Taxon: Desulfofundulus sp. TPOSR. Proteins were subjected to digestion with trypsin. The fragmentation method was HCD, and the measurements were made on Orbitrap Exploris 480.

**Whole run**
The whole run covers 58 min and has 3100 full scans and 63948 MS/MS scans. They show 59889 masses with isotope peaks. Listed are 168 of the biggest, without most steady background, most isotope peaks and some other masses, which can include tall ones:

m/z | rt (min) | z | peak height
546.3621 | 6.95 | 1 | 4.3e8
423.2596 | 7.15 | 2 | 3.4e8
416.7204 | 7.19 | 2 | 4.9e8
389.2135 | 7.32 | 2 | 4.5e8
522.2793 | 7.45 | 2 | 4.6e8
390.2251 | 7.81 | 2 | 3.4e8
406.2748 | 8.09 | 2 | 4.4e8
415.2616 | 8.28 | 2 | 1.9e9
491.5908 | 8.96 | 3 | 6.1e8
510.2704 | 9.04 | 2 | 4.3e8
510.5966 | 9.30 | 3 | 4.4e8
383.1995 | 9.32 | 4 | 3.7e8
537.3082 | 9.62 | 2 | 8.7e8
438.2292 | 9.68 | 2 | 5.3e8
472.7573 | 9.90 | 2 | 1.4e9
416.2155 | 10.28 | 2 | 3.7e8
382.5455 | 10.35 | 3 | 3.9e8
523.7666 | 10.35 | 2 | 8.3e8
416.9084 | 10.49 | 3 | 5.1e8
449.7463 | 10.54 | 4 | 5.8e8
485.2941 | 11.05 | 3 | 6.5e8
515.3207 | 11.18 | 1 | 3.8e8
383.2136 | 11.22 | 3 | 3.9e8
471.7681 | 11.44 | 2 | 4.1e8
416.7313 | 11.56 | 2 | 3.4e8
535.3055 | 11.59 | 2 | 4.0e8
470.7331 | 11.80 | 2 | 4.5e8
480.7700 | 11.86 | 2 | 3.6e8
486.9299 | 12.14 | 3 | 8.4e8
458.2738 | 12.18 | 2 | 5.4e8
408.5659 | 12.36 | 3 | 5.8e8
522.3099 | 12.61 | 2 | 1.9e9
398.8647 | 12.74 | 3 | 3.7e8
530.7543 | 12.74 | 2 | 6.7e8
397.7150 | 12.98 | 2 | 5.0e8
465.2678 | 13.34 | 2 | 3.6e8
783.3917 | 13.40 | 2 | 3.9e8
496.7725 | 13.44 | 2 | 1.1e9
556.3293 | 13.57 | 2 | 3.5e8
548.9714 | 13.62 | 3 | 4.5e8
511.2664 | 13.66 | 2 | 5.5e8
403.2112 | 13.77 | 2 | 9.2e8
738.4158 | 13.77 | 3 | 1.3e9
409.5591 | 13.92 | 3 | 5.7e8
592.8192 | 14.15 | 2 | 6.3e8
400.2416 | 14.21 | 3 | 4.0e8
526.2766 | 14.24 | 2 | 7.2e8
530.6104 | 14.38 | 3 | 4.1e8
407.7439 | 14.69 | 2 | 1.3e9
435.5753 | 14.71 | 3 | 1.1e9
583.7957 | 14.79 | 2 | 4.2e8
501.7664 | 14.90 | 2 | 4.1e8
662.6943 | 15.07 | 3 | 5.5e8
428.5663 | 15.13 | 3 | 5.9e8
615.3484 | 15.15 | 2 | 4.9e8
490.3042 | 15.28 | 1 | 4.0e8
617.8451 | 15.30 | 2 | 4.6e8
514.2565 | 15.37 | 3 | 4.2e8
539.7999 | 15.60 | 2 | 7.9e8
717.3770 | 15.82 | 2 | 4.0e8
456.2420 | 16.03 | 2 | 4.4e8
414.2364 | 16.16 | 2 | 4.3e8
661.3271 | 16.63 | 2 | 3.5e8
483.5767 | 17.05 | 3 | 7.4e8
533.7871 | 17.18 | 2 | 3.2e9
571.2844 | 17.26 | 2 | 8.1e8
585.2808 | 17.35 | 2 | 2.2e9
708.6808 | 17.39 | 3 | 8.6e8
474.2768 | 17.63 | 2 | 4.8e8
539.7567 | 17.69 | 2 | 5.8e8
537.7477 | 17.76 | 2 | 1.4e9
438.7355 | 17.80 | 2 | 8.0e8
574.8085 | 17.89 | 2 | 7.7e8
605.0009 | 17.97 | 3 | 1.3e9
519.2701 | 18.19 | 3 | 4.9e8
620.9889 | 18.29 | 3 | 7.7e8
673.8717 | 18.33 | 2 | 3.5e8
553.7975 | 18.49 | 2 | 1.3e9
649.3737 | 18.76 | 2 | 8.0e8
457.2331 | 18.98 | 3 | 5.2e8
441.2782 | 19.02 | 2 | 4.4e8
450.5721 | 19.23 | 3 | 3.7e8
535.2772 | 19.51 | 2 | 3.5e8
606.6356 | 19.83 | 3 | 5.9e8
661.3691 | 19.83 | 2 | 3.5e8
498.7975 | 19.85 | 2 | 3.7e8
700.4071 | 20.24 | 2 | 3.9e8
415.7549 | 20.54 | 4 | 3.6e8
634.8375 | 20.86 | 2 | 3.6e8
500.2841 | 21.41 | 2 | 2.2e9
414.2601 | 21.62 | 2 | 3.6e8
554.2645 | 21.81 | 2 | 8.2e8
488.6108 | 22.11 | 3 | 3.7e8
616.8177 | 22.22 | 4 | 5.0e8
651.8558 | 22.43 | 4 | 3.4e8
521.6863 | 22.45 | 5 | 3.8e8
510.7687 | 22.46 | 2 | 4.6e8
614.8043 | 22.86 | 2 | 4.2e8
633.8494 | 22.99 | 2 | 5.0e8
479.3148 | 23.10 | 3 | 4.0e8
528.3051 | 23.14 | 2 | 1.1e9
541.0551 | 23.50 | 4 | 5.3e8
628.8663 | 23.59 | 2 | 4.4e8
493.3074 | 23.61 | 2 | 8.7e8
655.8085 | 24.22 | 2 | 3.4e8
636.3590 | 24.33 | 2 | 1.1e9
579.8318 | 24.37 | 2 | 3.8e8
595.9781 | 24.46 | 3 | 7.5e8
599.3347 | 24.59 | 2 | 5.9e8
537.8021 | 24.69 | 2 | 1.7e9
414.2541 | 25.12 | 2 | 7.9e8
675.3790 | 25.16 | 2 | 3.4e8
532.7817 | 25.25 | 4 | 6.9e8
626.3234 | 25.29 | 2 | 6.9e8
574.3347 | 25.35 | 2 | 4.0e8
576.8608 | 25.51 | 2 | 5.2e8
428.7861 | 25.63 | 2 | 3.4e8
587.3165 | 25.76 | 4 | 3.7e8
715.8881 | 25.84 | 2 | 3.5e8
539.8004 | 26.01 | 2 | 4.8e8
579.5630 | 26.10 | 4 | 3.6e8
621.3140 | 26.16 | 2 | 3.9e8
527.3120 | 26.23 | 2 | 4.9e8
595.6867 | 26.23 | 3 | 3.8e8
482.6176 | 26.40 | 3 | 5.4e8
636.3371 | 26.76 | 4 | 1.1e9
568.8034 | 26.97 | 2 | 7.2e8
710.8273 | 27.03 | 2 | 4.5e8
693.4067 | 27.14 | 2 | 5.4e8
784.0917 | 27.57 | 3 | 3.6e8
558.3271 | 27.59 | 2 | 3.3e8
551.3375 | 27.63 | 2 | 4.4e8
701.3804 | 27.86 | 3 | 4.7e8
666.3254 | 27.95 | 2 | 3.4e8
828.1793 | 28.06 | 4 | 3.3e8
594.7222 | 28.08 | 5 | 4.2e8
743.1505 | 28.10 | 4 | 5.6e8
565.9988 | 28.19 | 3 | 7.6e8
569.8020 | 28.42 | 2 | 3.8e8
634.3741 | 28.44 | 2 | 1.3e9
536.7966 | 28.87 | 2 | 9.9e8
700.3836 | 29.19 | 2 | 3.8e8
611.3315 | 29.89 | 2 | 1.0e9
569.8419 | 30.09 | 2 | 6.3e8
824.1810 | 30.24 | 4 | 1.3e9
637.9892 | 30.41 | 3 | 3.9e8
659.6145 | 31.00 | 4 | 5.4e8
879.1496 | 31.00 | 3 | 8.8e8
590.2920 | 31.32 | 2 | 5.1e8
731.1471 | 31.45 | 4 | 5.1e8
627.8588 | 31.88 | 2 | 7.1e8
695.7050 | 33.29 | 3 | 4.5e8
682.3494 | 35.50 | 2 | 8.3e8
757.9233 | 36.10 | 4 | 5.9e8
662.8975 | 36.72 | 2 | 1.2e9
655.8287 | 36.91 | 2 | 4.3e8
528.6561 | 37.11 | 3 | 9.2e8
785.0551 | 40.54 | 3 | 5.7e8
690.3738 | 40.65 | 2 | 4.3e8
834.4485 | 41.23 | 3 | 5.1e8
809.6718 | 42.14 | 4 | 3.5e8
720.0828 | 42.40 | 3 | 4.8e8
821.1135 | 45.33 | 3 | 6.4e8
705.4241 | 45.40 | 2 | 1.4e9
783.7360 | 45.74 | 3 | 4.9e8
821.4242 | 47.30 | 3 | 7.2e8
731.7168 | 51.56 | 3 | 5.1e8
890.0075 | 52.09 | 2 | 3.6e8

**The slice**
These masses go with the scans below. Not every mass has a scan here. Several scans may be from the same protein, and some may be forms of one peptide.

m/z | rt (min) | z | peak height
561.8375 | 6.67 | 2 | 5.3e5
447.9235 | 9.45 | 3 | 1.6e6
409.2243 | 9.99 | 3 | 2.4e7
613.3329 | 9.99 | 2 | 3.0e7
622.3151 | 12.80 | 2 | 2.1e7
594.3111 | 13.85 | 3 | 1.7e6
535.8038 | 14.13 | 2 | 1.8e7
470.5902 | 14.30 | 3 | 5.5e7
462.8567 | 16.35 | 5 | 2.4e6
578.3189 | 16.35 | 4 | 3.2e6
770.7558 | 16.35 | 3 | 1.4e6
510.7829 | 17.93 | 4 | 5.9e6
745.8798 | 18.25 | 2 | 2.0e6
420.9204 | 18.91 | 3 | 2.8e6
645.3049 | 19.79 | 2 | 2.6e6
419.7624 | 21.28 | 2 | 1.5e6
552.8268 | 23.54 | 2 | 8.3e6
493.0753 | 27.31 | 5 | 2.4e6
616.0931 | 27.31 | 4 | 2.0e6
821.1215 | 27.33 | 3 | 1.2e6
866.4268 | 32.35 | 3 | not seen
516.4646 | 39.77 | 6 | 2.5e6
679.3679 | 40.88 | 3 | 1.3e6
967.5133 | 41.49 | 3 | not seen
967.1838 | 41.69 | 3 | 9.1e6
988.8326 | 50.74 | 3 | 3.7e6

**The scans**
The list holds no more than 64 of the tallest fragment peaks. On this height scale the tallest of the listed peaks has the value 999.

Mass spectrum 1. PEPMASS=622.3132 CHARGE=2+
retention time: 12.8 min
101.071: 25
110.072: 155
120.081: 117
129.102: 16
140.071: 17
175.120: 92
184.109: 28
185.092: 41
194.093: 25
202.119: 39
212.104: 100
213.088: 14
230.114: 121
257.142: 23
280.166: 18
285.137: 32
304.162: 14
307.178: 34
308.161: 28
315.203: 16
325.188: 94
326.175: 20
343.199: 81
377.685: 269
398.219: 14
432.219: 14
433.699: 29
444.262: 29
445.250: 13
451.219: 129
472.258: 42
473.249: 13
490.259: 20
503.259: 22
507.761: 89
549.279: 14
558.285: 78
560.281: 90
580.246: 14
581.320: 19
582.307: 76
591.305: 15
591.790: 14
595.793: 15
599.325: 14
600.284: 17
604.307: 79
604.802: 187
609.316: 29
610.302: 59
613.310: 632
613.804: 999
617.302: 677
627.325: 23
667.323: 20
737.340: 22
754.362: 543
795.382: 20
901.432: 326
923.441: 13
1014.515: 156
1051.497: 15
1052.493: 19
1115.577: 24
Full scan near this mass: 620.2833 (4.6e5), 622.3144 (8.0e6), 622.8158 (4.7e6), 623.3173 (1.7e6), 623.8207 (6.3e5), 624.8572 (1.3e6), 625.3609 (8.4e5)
Best match: QTLFHGGAQER
Reliability: 0.99
Peak identities:
y1 +R	175.120
y2 +E	304.162
y3 +Q	432.219
y4 +A	503.259
y5 +G	560.281
y6 +G	617.302
y7 +H	754.362
y7^2	377.685
y8 +F	901.432
y8^2	451.219
y9 +L	1014.515
y9^2	507.761
y10^2 +T	558.285
b2 +QT	230.114
b3 +L	343.199
b5 +FH	627.325
y7-NH3	737.340
y10-H2O^2	549.279
b2-H2O	212.104
b2-NH3	213.088
b3-H2O	325.188
b3-NH3	326.175
b4-H2O	472.258
b5-H2O	609.316
b5-NH3	610.302
b6-NH3	667.323
b8-NH3	795.382
b9-NH3	923.441
b10-H2O	1051.497
b10-NH3	1052.493
a1	101.071
a2	202.119
a3	315.203
precursor-H2O^2	613.310
precursor-NH3^2	613.804
internal FH-CO	257.142
internal FH	285.137
internal LFH	398.219
Imm-H	110.072
Imm-F	120.081

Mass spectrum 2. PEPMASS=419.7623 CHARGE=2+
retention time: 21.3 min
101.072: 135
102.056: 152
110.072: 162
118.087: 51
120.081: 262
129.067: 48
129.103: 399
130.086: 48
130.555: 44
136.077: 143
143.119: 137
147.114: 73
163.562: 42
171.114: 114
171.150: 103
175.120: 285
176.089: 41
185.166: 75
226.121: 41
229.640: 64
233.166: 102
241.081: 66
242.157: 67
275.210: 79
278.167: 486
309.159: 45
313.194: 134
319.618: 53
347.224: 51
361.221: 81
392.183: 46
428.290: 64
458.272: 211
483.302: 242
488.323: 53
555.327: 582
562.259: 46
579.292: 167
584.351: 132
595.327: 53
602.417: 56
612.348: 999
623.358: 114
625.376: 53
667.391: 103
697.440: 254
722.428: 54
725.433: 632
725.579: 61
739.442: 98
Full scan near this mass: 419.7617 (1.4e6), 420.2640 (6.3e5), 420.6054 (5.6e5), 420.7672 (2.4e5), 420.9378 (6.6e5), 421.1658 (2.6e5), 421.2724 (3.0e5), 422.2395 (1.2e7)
Best match: LGLPPVSR
Reliability: 0.95
Peak identities:
y1 +R	175.120
y3 +VS	361.221
y4 +P	458.272
y4^2	229.640
y5 +P	555.327
y5^2	278.167
y7 +GL	725.433
b2 +LG	171.114
a2	143.119

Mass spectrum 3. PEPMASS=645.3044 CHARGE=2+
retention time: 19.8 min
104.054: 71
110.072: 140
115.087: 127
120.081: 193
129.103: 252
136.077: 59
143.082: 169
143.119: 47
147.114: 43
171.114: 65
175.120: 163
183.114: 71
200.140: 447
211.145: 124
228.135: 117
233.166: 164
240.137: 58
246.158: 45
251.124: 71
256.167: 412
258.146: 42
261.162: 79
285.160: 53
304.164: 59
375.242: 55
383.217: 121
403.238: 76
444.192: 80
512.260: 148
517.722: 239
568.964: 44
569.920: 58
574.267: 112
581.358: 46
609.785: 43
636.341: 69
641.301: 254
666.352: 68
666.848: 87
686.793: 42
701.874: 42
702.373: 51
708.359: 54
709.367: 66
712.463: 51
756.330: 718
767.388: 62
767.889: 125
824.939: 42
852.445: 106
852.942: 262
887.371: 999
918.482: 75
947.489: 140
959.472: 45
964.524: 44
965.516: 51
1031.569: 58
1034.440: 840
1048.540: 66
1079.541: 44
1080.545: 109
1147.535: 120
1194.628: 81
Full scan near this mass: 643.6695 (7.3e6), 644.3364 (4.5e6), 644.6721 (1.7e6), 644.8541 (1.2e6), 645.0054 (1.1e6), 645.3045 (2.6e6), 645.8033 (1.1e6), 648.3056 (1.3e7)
Best match: AALFMDEEHAR
Reliability: 0.99
Peak identities:
y1 +R	175.120
y2 +A	246.158
y3 +H	383.217
y4 +E	512.260
y5 +E	641.301
y6 +D	756.330
y7 +M	887.371
y7^2	444.192
y8 +F	1034.440
y8^2	517.722
y9 +L	1147.535
y9^2	574.267
y10^2 +A	609.785
b2 +AA	143.082
b3 +L	256.167
b4 +F	403.238
a2	115.087
a4	375.242
internal LF-CO	233.166
internal LF	261.162
Imm-M	104.054
Imm-H	110.072
Imm-F	120.081

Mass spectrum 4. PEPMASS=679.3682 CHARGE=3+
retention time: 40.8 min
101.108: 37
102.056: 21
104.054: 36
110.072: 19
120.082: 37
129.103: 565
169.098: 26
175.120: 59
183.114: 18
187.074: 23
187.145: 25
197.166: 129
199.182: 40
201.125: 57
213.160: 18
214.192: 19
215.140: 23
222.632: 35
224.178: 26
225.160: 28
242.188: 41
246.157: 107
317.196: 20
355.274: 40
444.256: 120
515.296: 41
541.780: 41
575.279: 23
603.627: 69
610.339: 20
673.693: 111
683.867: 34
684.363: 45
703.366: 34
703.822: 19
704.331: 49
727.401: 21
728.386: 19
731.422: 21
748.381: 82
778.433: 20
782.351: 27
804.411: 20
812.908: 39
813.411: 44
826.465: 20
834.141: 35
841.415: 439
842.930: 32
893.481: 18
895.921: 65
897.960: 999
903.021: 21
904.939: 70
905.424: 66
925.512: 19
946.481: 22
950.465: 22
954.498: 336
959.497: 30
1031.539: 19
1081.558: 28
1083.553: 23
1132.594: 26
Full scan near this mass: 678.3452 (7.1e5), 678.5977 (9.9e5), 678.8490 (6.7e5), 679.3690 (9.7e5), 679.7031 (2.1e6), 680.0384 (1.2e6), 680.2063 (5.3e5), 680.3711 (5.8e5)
Best match: KIIGEEFIRVFEEEAAR
Reliability: 0.99
Peak identities:
y1 +R	175.120
y2 +A	246.157
y3 +A	317.196
y5 +EE	575.279
y6 +E	704.331
y8 +VF	950.465
y10^2 +IR	610.339
y11^2 +F	683.867
y12^2 +E	748.381
y13^2 +E	812.908
y14^2 +G	841.415
y15^2 +I	897.960
y16^2 +I	954.498
b2 +KI	242.188
b3 +I	355.274
b12^2	731.422
b2-H2O	224.178
b2-NH3	225.160
a1	101.108
a2	214.192
precursor-NH3^3	673.693
internal GE	187.074
Imm-E	102.056
Imm-F	120.082
y11^2 M+1	684.363
y13^2 M+1	813.411

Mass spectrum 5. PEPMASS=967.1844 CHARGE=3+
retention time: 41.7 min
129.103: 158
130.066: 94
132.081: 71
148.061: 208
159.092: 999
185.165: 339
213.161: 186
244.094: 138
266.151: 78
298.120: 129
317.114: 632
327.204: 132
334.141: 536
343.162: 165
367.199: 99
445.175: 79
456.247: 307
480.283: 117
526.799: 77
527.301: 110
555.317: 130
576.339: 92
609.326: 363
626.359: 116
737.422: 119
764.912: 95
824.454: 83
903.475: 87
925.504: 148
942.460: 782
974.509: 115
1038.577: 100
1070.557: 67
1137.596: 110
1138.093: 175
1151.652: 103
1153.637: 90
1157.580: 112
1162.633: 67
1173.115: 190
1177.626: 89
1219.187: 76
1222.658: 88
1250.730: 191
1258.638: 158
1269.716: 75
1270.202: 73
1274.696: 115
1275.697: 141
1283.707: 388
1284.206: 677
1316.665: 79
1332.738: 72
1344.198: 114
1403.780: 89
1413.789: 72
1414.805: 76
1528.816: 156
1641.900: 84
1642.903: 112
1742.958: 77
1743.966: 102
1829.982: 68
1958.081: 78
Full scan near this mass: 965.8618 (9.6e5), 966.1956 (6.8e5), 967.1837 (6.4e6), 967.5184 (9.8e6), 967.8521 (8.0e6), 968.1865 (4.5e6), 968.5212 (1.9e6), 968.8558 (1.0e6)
Best match: IVNEVAGVNRVVYDITSKPPATIEWE
Reliability: 0.99
Peak identities:
y1 +E	148.061
y2 +W	334.141
y8	942.460
y9 +K	1070.557
y10 +S	1157.580
y11 +T	1258.638
y20^2	1137.596
y21^2 +A	1173.115
y22^2 +V	1222.658
y24^2 +NE	1344.198
b2 +IV	213.161
b3 +N	327.204
b4 +E	456.247
b5 +V	555.317
b6 +A	626.359
b10^2	526.799
b11 +V	1151.652
b11^2	576.339
b12 +V	1250.730
b13 +Y	1413.789
b14 +D	1528.816
b14^2	764.912
b15 +I	1641.900
b16 +T	1742.958
b17 +S	1829.982
b18 +K	1958.081
b22^2	1162.633
b23^2 +I	1219.187
b24^2 +E	1283.707
y3-H2O	445.175
b6-NH3	609.326
b22-H2O^2	1153.637
b24-H2O^2	1274.696
a2	185.165
internal NE	244.094
internal PPA	266.151
internal VNE	343.162
internal PPAT	367.199
internal PPATI	480.283
Imm-W	159.092
y20^2 M+1	1138.093
b24^2 M+1	1284.206
b15 M+1	1642.903
b16 M+1	1743.966

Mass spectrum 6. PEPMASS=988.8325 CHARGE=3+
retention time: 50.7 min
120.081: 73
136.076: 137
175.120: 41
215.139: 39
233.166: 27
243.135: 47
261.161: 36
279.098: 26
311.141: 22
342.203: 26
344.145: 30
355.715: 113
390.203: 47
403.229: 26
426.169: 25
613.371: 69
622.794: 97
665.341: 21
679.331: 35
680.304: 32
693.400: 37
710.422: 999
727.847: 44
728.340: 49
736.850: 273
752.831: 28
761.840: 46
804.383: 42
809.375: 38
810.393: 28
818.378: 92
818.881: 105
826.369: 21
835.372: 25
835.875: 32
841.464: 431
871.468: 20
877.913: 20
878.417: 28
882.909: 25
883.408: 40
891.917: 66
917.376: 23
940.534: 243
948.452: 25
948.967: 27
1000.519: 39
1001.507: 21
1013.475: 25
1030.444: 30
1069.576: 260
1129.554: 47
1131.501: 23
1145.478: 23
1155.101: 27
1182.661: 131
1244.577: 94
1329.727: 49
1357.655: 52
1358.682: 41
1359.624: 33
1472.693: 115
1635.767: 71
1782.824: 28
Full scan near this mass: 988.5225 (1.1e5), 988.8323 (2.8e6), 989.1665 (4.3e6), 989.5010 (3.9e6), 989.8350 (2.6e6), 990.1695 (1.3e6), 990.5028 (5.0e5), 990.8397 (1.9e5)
Best match: unidentified

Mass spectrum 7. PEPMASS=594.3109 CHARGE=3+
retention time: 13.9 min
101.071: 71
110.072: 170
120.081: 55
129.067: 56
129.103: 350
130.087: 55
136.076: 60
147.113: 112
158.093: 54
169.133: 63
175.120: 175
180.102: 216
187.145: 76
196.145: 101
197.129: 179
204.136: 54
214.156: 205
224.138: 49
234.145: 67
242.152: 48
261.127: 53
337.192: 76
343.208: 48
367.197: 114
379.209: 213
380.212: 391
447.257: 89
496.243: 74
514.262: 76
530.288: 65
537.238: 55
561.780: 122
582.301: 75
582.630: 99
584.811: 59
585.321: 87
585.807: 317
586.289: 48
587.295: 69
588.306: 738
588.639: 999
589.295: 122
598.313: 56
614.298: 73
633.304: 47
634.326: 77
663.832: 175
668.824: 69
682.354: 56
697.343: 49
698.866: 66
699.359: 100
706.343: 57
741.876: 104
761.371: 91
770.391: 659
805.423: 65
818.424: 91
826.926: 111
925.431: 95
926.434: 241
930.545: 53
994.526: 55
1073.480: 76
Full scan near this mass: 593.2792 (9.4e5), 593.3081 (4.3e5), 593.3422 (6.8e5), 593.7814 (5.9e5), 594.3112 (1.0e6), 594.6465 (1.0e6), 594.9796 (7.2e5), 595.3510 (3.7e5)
Best match: QLGGVVTRAEHHEYGK
Reliability: 0.99
Peak identities:
y1 +K	147.113
y2 +G	204.136
y3 +Y	367.197
y4 +E	496.243
y5 +H	633.304
y10^2	614.298
y11^2 +V	663.832
y13^2 +GV	741.876
y14^2 +G	770.391
y15^2 +L	826.926
b2 +QL	242.152
y1-H2O	129.103
y1-NH3	130.087
y14-H2O^2	761.371
y15-NH3^2	818.424
b2-H2O	224.138
b10-NH3	994.526
b12-H2O^2	634.326
b13-H2O^2	698.866
b13-NH3^2	699.359
a1	101.071
a2	214.156
precursor-H2O^3	588.306
precursor-NH3^3	588.639
Imm-H	110.072
Imm-Y	136.076

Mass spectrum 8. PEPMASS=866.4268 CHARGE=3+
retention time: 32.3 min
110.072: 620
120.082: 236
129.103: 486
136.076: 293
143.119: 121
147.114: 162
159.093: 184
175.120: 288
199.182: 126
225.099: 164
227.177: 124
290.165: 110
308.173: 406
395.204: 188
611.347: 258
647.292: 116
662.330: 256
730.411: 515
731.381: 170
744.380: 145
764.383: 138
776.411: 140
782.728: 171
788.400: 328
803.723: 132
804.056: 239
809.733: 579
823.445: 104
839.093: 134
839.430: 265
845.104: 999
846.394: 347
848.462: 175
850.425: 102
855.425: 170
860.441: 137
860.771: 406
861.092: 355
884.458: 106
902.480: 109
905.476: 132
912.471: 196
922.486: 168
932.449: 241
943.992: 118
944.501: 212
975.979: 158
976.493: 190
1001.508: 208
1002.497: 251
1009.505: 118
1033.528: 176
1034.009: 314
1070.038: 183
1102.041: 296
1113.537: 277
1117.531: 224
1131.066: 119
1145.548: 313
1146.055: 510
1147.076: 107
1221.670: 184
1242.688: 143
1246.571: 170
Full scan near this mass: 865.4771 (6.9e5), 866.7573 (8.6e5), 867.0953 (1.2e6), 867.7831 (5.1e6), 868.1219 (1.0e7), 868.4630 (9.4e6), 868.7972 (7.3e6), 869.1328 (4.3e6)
Best match: AVHSHDGM[+15.9949]TADWVRLPYEVLER
Reliability: 0.90
Peak identities:
y1 +R	175.120
y7	905.476
y11^2	730.411
y13^2 +AD	823.445
y18^2	1102.041
y19^2 +S	1145.548
b3 +AVH	308.173
b4 +S	395.204
b6 +HD	647.292
y18-CH4SO^2	1070.038
b3-H2O	290.165
a2	143.119
Imm-H	110.072
Imm-Y	136.076
Imm-W	159.093
y19^2 M+1	1146.055

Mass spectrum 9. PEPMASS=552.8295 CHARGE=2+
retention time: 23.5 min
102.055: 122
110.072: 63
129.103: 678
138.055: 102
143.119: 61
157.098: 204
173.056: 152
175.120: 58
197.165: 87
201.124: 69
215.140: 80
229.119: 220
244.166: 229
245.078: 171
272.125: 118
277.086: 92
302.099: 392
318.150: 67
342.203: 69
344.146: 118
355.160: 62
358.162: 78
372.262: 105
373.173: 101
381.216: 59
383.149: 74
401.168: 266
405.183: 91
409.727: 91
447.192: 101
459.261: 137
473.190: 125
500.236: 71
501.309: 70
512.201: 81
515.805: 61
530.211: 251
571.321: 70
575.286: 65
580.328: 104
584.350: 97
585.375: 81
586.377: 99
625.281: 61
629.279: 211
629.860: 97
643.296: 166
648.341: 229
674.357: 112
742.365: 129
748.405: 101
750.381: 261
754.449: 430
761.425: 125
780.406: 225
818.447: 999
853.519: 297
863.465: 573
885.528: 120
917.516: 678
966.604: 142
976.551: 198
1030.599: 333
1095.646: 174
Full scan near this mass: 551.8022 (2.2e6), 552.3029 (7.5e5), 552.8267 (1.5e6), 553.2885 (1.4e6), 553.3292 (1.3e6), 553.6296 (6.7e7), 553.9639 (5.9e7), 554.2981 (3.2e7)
Best match: KIIGEEFIR
Reliability: 0.90
Peak identities:
y1 +R	175.120
y6	750.381
y7 +I	863.465
y8 +I	976.551
Imm-E	102.055

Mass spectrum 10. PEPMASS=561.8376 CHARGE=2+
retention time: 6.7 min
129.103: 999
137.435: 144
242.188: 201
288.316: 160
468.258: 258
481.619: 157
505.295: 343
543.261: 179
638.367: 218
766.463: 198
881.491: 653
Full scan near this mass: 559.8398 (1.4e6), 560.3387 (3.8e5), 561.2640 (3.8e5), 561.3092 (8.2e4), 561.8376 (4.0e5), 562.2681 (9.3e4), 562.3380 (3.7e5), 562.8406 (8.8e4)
Best match: LKDKGLPHSK
Reliability: 0.99
Peak identities:
y4	468.258
y6 +GL	638.367
y7 +K	766.463
y8 +D	881.491
y9^2 +K	505.295
b2 +LK	242.188
y1-H2O	129.103

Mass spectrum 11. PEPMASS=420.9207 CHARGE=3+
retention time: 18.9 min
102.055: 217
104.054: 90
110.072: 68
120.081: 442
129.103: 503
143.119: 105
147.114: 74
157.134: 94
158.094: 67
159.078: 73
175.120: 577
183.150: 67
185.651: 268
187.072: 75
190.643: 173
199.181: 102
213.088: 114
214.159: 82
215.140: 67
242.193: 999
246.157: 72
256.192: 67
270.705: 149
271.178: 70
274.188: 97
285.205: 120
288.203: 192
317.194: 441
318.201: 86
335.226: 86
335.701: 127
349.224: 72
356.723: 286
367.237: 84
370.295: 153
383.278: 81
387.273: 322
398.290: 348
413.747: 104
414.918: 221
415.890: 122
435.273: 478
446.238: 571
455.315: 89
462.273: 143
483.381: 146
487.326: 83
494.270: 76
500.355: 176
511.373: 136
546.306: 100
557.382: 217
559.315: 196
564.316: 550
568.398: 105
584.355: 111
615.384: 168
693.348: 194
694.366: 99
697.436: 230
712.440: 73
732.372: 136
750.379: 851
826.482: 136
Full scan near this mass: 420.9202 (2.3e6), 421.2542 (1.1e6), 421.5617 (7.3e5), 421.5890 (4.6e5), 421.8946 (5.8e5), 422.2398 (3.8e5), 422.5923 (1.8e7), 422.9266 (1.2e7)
Best match: RKIIGEEFIR
Reliability: 0.99
Peak identities:
y1 +R	175.120
y2 +I	288.203
y3 +F	435.273
y4 +E	564.316
y5 +E	693.348
y6 +G	750.379
b2 +RK	285.205
b3 +I	398.290
b4 +I	511.373
b4^2	256.192
b5 +G	568.398
b6 +E	697.436
b6^2	349.224
b7 +E	826.482
b7^2	413.747
y1-NH3	158.094
y2-NH3	271.178
y4-H2O	546.306
y6-H2O	732.372
b3-H2O^2	190.643
a3	370.295
a4	483.381
precursor-H2O^3	414.918
internal GE-CO	159.078
internal GE	187.072
Imm-E	102.055
Imm-F	120.081

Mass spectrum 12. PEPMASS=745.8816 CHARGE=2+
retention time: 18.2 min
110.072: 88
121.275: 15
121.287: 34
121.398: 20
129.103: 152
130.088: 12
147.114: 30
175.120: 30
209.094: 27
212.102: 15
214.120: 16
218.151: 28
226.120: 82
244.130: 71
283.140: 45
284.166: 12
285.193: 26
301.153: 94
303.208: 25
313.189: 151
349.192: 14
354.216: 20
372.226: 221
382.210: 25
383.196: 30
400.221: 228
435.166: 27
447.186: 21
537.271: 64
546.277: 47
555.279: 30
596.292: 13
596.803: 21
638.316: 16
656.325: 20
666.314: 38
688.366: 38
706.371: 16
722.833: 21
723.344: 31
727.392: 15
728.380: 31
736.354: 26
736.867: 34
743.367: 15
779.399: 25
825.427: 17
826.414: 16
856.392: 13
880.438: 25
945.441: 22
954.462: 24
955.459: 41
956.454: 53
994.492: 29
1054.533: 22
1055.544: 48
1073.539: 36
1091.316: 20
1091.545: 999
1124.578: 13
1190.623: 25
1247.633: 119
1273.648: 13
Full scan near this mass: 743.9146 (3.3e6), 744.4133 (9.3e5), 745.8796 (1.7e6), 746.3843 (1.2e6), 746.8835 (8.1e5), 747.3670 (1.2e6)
Best match: DKGVPNTLETSMAK
Reliability: 0.99
Peak identities:
y1 +K	147.114
y2 +A	218.151
y3 +M	349.192
y5 +TS	537.271
y6 +E	666.314
y7 +L	779.399
y8 +T	880.438
y9 +N	994.492
y10 +P	1091.545
y10^2	546.277
y11 +V	1190.623
y12 +G	1247.633
y13^2 +K	688.366
b2 +DK	244.130
b3 +G	301.153
b4 +V	400.221
b10	1055.544
y1-H2O	129.103
y1-NH3	130.088
y10-H2O	1073.539
b2-H2O	226.120
b3-H2O	283.140
b4-H2O	382.210
b4-NH3	383.196
a4	372.226
internal PN	212.102
internal KGV	285.193
internal PNTLE	555.279
internal PNTLET	656.325

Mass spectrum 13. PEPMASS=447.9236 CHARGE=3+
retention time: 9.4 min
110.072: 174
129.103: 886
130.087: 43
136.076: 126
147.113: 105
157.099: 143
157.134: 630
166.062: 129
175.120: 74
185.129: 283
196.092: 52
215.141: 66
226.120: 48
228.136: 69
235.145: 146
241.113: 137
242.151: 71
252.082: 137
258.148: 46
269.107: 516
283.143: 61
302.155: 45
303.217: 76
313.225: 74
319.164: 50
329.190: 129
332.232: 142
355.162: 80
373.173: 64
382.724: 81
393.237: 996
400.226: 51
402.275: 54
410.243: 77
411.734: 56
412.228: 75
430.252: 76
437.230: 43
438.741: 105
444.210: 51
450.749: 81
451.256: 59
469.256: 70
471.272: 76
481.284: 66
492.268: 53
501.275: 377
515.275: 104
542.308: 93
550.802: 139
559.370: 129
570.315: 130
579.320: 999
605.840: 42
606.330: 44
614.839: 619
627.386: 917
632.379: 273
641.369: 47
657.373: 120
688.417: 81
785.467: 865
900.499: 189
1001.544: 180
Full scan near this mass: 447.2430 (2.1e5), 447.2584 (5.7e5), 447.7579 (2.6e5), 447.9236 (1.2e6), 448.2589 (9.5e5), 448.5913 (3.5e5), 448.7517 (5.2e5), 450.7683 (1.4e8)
Best match: LAGVTDPEQKRK
Reliability: 0.99
Peak identities:
y1 +K	147.113
y2 +R	303.217
y4 +QK	559.370
y5 +E	688.417
y6 +P	785.467
y6^2	393.237
y7 +D	900.499
y7^2	450.749
y8 +T	1001.544
y8^2	501.275
y10^2 +GV	579.320
y11^2 +A	614.839
b2 +LA	185.129
b3 +G	242.151
y1-H2O	129.103
y1-NH3	130.087
y8-H2O^2	492.268
y10-H2O^2	570.315
y11-NH3^2	606.330
a2	157.134
internal GV	157.099
internal AGV	228.136
internal GVT	258.148
internal PEQ	355.162
internal GVTD	373.173
internal EQKR	542.308

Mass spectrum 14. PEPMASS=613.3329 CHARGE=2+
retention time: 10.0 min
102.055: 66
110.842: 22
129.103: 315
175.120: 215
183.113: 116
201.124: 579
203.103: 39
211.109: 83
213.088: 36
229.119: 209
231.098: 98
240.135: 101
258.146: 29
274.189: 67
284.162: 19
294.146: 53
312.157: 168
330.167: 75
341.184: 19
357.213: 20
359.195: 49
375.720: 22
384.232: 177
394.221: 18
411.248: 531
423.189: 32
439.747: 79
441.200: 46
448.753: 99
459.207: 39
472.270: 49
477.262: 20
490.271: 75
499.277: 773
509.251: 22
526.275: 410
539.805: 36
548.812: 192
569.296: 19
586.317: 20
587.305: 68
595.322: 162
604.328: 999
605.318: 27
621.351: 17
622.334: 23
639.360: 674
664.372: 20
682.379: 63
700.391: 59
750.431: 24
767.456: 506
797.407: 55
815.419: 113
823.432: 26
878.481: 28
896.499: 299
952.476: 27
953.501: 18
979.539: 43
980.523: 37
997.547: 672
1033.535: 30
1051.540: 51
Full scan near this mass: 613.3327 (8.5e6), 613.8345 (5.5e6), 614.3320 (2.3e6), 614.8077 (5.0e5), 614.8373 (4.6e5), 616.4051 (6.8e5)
Best match: EVTEKIS[+27.9949]HVR
Reliability: 0.90
Peak identities:
y1 +R	175.120
y2 +V	274.189
y3 +H	411.248
y4 +S[+27.9949]	526.275
y5 +I	639.360
y6 +K	767.456
y6^2	384.232
y7 +E	896.499
y7^2	448.753
y8 +T	997.547
y8^2	499.277
y9^2 +V	548.812
b2 +EV	229.119
b3 +T	330.167
b4 +E	459.207
b5 +K	587.305
b6 +I	700.391
b7 +S[+27.9949]	815.419
b8 +H	952.476
b9 +V	1051.540
y3-NH3	394.221
y4-NH3	509.251
y5-H2O	621.351
y5-NH3	622.334
y6-NH3	750.431
y6-NH3^2	375.720
y7-H2O	878.481
y7-H2O^2	439.747
y8-H2O	979.539
y8-NH3	980.523
y8-H2O^2	490.271
y9-H2O^2	539.805
b2-H2O	211.109
b3-H2O	312.157
b4-H2O	441.200
b5-H2O	569.296
b6-H2O	682.379
b7-H2O	797.407
b9-H2O	1033.535
a1	102.055
a2	201.124
precursor-H2O^2	604.328
internal TE-CO	203.103
internal TE-H2O	213.088
internal TE	231.098
internal EK-H2O	240.135
internal EK	258.146
internal TEK-H2O	341.184
internal KIS[+27.9949]	357.213
internal TEK	359.195

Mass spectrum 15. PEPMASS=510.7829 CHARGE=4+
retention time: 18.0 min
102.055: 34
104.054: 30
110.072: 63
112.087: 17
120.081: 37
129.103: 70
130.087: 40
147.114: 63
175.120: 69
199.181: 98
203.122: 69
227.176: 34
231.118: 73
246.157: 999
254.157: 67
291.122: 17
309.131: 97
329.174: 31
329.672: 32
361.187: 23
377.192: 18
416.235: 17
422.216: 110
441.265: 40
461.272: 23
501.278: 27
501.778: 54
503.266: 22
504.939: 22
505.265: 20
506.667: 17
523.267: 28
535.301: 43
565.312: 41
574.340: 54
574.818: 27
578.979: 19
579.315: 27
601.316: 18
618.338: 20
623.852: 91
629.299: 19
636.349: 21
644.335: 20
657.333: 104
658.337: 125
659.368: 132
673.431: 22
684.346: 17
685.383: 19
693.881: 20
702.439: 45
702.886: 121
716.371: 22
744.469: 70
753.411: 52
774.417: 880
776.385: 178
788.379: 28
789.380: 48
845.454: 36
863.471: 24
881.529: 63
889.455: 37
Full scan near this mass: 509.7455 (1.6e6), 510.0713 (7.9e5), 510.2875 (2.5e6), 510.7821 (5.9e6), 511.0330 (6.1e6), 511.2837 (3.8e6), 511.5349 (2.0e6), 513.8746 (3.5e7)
Best match: GNHIITSAVEHHAVLNTVK
Reliability: 0.99
Peak identities:
y1 +K	147.114
y4 +NTV	461.272
y6 +VL	673.431
y7 +A	744.469
y8 +H	881.529
y8^2	441.265
y11^2 +VEH	623.852
y11^3	416.235
y12^2 +A	659.368
y13^2 +S	702.886
y14^2 +T	753.411
b3 +GNH	309.131
b4 +I	422.216
b5 +I	535.301
b6 +T	636.349
b13^2	684.346
y1-H2O	129.103
y1-NH3	130.087
y9-NH3^2	501.278
y10-H2O^2	565.312
y13-H2O^2	693.881
b3-H2O	291.122
b6-H2O	618.338
b17-NH3^2	889.455
Imm-E	102.055
Imm-H	110.072

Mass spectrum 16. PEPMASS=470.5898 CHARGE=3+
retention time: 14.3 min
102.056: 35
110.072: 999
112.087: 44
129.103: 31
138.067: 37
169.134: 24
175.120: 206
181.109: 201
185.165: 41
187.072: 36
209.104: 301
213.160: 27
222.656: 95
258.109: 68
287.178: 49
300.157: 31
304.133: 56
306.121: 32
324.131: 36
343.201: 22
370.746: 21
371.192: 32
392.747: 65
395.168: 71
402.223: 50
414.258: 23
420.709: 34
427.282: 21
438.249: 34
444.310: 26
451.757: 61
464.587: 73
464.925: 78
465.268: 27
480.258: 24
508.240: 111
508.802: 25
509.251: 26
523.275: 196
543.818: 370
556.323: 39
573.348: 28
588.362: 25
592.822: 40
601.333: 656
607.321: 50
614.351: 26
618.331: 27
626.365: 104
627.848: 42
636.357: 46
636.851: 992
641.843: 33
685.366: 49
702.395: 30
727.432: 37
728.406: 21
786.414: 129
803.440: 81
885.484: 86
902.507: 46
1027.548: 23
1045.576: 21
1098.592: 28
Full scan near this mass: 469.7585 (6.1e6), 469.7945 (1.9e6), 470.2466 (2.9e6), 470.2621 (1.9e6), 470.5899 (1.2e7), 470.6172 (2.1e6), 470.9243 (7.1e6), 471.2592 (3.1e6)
Best match: HADAIVTEEIRR
Reliability: 0.99
Peak identities:
y1 +R	175.120
y3 +IR	444.310
y3^2	222.656
y4 +E	573.348
y4^2	287.178
y5 +E	702.395
y6 +T	803.440
y6^2	402.223
y7 +V	902.507
y7^2	451.757
y9^2 +AI	543.818
y10^2 +D	601.333
y11^2 +A	636.851
b2 +HA	209.104
b3 +D	324.131
b4 +A	395.168
b6 +IV	607.321
y3-NH3	427.282
y4-NH3	556.323
y5-NH3	685.366
y6-NH3	786.414
y7-NH3	885.484
y10-NH3^2	592.822
y11-H2O^2	627.848
b3-H2O	306.121
a2	181.109
precursor-H2O^3	464.587
internal IV-CO	185.165
internal AD	187.072
internal IV	213.160
internal ADA	258.109
internal DAI	300.157
internal ADAI	371.192
Imm-E	102.056
Imm-H	110.072
Imm-R-NH3	112.087
precursor-H2O^3 M+1	464.925

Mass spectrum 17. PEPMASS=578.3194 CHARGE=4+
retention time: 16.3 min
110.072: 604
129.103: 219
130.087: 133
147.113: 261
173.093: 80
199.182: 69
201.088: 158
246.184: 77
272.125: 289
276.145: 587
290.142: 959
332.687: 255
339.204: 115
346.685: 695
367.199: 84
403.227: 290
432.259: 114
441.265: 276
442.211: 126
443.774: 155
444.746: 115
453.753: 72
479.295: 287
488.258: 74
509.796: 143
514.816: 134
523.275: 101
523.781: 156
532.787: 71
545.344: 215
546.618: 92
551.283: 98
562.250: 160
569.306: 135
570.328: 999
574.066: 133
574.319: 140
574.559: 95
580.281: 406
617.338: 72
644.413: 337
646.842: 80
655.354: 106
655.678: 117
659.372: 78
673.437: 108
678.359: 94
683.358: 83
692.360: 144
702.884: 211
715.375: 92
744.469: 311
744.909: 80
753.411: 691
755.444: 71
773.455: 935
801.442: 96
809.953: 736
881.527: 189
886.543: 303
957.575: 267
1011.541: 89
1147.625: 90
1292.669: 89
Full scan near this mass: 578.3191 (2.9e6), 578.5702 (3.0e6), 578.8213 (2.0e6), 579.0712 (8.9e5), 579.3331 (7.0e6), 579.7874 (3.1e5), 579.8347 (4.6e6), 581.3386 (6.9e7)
Compared with scan 15, the neutral mass is about 270.15 Da heavier. Shared peaks include scan 15's y1, y6, y7, y8, y8^2, y12^2, y13^2 and y14^2. Moved by the same mass: scan 15's b4 to 692.360 (b6 here).
Best match: NRGNHIITSAVEHHAVLNTVK
Reliability: 0.99
Peak identities:
y1 +K	147.113
y2 +V	246.184
y6	673.437
y7 +A	744.469
y8 +H	881.527
y8^2	441.265
y9^2 +H	509.796
y10 +E	1147.625
y10^2	574.319
y12^2 +AV	659.372
y13^2 +S	702.884
y14^2 +T	753.411
y15^2 +I	809.953
b4	442.211
b5^2 +H	290.142
b6 +I	692.360
b6^2	346.685
b7^2 +I	403.227
b8^2 +T	453.753
b10^2 +SA	532.787
b12 +VE	1292.669
b12^2	646.842
b13^2 +H	715.375
b15^3 +HA	546.618
b17^3 +VL	617.338
b18^3 +N	655.354
y1-H2O	129.103
y1-NH3	130.087
y8-H2O^2	432.259
y14-NH3^2	744.909
y15-NH3^2	801.442
y19-H2O^2	1011.541
b5-NH3	562.250
b8-H2O^2	444.746
b9-H2O^2	488.258
b10-H2O^2	523.781
precursor-NH3^4	574.066
Imm-H	110.072

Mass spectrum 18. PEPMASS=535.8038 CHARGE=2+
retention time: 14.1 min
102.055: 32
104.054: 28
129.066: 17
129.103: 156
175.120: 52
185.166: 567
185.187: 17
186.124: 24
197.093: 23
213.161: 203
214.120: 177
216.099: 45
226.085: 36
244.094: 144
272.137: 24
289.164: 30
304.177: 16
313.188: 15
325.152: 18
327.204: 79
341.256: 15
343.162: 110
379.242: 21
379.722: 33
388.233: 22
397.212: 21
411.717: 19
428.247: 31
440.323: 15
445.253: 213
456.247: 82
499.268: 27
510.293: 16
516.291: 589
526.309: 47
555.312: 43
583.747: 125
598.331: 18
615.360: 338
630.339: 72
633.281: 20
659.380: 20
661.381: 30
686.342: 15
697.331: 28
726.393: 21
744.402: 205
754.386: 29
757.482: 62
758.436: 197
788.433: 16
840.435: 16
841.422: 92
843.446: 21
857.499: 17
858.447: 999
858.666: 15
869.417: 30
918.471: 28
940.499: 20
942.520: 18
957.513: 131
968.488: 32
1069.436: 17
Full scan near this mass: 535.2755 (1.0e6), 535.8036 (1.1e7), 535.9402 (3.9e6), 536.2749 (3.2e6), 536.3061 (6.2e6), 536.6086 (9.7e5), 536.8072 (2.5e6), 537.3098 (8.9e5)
Compared with scan 5, the neutral mass is about 1828.94 Da lighter. Shared peaks include scan 5's b2, b3, b4 and b5.
Best match: IVNEVAGVNR
Reliability: 0.99
Peak identities:
y1 +R	175.120
y2 +N	289.164
y3 +V	388.233
y4 +G	445.253
y5 +A	516.291
y6 +V	615.360
y7 +E	744.402
y8 +N	858.447
y9 +V	957.513
b2 +IV	213.161
b3 +N	327.204
b4 +E	456.247
b5 +V	555.312
y2-NH3	272.137
y5-NH3	499.268
y6-NH3	598.331
y7-H2O	726.393
y8-H2O	840.435
y8-NH3	841.422
a2	185.166
internal AG	129.066
internal VN-CO	186.124
internal VN	214.120
internal NE-CO	216.099
internal NE-H2O	226.085
internal NE	244.094
internal VNE-H2O	325.152
internal VNE	343.162
Imm-E	102.055

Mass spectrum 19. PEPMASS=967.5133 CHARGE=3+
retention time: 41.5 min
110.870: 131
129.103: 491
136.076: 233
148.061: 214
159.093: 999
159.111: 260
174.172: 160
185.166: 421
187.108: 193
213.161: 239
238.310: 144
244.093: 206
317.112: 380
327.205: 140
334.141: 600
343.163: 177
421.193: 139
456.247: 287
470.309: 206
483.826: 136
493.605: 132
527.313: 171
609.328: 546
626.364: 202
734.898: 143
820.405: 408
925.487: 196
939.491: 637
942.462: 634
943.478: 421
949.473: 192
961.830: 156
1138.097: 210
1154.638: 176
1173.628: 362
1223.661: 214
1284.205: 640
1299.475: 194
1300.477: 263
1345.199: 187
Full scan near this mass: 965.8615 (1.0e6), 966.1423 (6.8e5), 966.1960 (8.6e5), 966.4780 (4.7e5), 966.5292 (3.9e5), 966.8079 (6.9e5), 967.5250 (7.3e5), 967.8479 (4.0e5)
Against scan 5, this peptide measures about 0.99 Da heavier. The peaks in common include that scan's b2, b3, b4, y1, y2 and y8. Shifted by that mass, divided by the ion's charge: scan 5's b24^2 to 1284.205, y20^2 to 1138.097, y21^2 to 1173.628.
Best match: IVNEVAGVN[+0.9840]RVVYDITSKPPATIEWE
Reliability: 0.75
Peak identities:
y1 +E	148.061
y2 +W	334.141
y8	942.462
y20^2	1138.097
y21^2 +A	1173.628
b2 +IV	213.161
b3 +N	327.205
b4 +E	456.247
b12^2	626.364
b24^2	1284.205
b6-NH3	609.328
b22-NH3^2	1154.638
a2	185.166
precursor-NH3^3	961.830
internal NE	244.093
internal VNE	343.163
Imm-Y	136.076
Imm-W	159.093

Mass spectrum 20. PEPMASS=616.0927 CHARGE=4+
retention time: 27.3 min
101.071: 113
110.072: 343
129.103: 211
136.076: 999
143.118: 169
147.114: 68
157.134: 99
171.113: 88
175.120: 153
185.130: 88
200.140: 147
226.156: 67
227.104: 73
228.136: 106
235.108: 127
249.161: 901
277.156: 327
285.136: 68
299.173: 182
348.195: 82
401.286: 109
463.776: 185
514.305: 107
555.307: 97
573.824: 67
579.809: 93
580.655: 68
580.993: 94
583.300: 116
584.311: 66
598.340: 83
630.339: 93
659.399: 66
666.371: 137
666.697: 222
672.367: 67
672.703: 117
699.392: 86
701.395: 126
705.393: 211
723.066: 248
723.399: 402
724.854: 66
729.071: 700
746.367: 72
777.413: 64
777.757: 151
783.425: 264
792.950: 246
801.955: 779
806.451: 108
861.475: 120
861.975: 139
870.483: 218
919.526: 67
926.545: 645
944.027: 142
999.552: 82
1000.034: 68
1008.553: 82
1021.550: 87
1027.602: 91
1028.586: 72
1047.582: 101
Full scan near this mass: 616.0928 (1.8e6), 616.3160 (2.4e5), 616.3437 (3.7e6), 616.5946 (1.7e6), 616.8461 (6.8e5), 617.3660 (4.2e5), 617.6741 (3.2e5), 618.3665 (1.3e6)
Best match: LYAVQFHPEVIHTPKGQDILR
Reliability: 0.99
Peak identities:
y1 +R	175.120
y3 +IL	401.286
y6 +GQD	701.395
y8 +PK	926.545
y8^2	463.776
y9 +T	1027.602
y9^2	514.305
y14^2	801.955
y15^2 +H	870.483
y15^3	580.655
y16^2 +F	944.027
y17^3 +Q	672.367
y18^3 +V	705.393
y19^3 +A	729.071
y20^3 +Y	783.425
b2 +LY	277.156
b3 +A	348.195
y10-H2O^2	573.824
y14-H2O^2	792.950
y15-H2O^2	861.475
y15-NH3^2	861.975
a2	249.161
internal AV-CO	143.118
internal AV	171.113
internal VQ-CO	200.140
internal PK	226.156
internal PE	227.104
internal VQ	228.136
internal YA	235.108
internal FH	285.136
internal AVQ	299.173
Imm-Q	101.071
Imm-H	110.072
Imm-Y	136.076
y15^3 M+1	580.993
y17^3 M+1	672.703

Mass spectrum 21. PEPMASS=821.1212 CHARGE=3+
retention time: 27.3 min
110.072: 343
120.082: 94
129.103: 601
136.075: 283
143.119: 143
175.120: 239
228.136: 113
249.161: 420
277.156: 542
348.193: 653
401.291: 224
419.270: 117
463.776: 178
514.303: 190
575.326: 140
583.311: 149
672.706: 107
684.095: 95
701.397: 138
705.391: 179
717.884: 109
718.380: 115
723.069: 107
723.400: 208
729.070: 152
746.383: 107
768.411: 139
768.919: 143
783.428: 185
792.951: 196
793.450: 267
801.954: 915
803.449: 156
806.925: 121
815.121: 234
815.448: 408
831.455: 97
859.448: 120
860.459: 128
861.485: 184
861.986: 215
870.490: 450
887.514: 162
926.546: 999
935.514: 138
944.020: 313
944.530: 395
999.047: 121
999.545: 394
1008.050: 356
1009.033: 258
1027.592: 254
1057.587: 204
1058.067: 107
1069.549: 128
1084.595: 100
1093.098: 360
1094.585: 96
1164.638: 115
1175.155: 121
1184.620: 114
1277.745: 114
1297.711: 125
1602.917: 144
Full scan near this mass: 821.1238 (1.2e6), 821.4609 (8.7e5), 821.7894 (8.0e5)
The same neutral mass as scan 20, at another charge and at about the same time. Recurring here: scan 20's y9, y9^2, y14^2, y15^2, y16^2, y18^3, y19^3 and y20^3.
Best match: LYAVQFHPEVIHTPKGQDILR
Reliability: 0.99
Peak identities:
y1 +R	175.120
y3 +IL	401.291
y6 +GQD	701.397
y8 +PK	926.546
y8^2	463.776
y9 +T	1027.592
y9^2	514.303
y10 +H	1164.638
y11 +I	1277.745
y14 +PEV	1602.917
y14^2	801.954
y15^2 +H	870.490
y16^2 +F	944.020
y17^2 +Q	1008.050
y18^2 +V	1057.587
y18^3	705.391
y19^2 +A	1093.098
y19^3	729.070
y20^3 +Y	783.428
b2 +LY	277.156
b3 +A	348.193
b5 +VQ	575.326
b7 +FH	859.448
b10 +PEV	1184.620
b11 +I	1297.711
b12^2 +H	717.884
b13^2 +T	768.411
y14-H2O^2	792.951
y14-NH3^2	793.450
y15-H2O^2	861.485
y15-NH3^2	861.986
y16-NH3^2	935.514
y17-H2O^2	999.047
y17-NH3^2	999.545
y19-NH3^2	1084.595
a2	249.161
a7	831.455
precursor-H2O^3	815.121
precursor-NH3^3	815.448
internal VQ	228.136
Imm-H	110.072
Imm-F	120.082
Imm-Y	136.075
b12^2 M+1	718.380
b13^2 M+1	768.919
b7 M+1	860.459

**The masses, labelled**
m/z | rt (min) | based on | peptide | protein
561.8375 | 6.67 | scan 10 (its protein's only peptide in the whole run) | LKDKGLPHSK | Acyl-CoA dehydrogenase, C-terminal domain (A0A1M6CJX3) (rests on one peptide)
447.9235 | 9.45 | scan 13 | LAGVTDPEQKRK | guaA
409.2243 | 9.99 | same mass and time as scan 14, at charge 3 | EVTEKIS[+27.9949]HVR | iscS
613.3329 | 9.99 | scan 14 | EVTEKIS[+27.9949]HVR | iscS
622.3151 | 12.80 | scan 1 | QTLFHGGAQER | iscS
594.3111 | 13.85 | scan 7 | QLGGVVTRAEHHEYGK | guaA
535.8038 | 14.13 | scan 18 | IVNEVAGVNR | guaA
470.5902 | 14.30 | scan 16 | HADAIVTEEIRR | guaA
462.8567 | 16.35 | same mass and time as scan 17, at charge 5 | NRGNHIITSAVEHHAVLNTVK | iscS
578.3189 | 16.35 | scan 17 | NRGNHIITSAVEHHAVLNTVK | iscS
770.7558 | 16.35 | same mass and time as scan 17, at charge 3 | NRGNHIITSAVEHHAVLNTVK | iscS
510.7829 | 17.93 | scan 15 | GNHIITSAVEHHAVLNTVK | iscS
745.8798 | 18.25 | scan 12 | DKGVPNTLETSMAK | a variant or close relative of Glutaryl-CoA dehydrogenase (Non-decarboxylating) (A0A1M6A4N6)
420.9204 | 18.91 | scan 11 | RKIIGEEFIR | guaA
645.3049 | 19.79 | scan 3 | AALFMDEEHAR | Uncharacterized conserved protein YloU, alkaline shock protein (Asp23) family (A0A1M6DKB0)
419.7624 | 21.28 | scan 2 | LGLPPVSR | Uncharacterized conserved protein YloU, alkaline shock protein (Asp23) family (A0A1M6DKB0)
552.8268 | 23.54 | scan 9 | KIIGEEFIR | guaA
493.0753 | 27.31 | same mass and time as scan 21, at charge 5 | LYAVQFHPEVIHTPKGQDILR | guaA
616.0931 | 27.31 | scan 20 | LYAVQFHPEVIHTPKGQDILR | guaA
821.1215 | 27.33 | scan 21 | LYAVQFHPEVIHTPKGQDILR | guaA
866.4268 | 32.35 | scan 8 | AVHSHDGM[+15.9949]TADWVRLPYEVLER | guaA
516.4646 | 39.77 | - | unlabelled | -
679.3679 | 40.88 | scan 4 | KIIGEEFIRVFEEEAAR | guaA
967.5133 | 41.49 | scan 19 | IVNEVAGVN[+0.9840]RVVYDITSKPPATIEWE (uncertain) | guaA, if the peptide is right
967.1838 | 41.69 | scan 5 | IVNEVAGVNRVVYDITSKPPATIEWE | guaA
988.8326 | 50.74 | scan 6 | unlabelled | -

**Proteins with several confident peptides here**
- Scans 1, 14, 15 and 17: 4 peptides of Cysteine desulfurase IscS (iscS, A0A1M6IDC8, Desulfofundulus thermosubterraneus). These scans cover residues 89-109, 223-233 and 276-285 of its 408 residues.
- Scans 2 and 3: 2 peptides of Uncharacterized conserved protein YloU, alkaline shock protein (Asp23) family (SAMN02745219_00945, A0A1M6DKB0, Desulfofundulus thermosubterraneus). These scans cover residues 75-85 and 116-123 of its 293 residues.
- Scans 4, 5, 7, 8, 9, 11, 13, 16, 18, 20 and 21: 10 peptides of GMP synthase [glutamine-hydrolyzing] (guaA, A0A1M6IVY8, Desulfofundulus thermosubterraneus). These scans cover residues 95-110, 167-187, 290-317, 415-426, 463-484 and 489-514 of its 514 residues. Scan 19 may belong here too.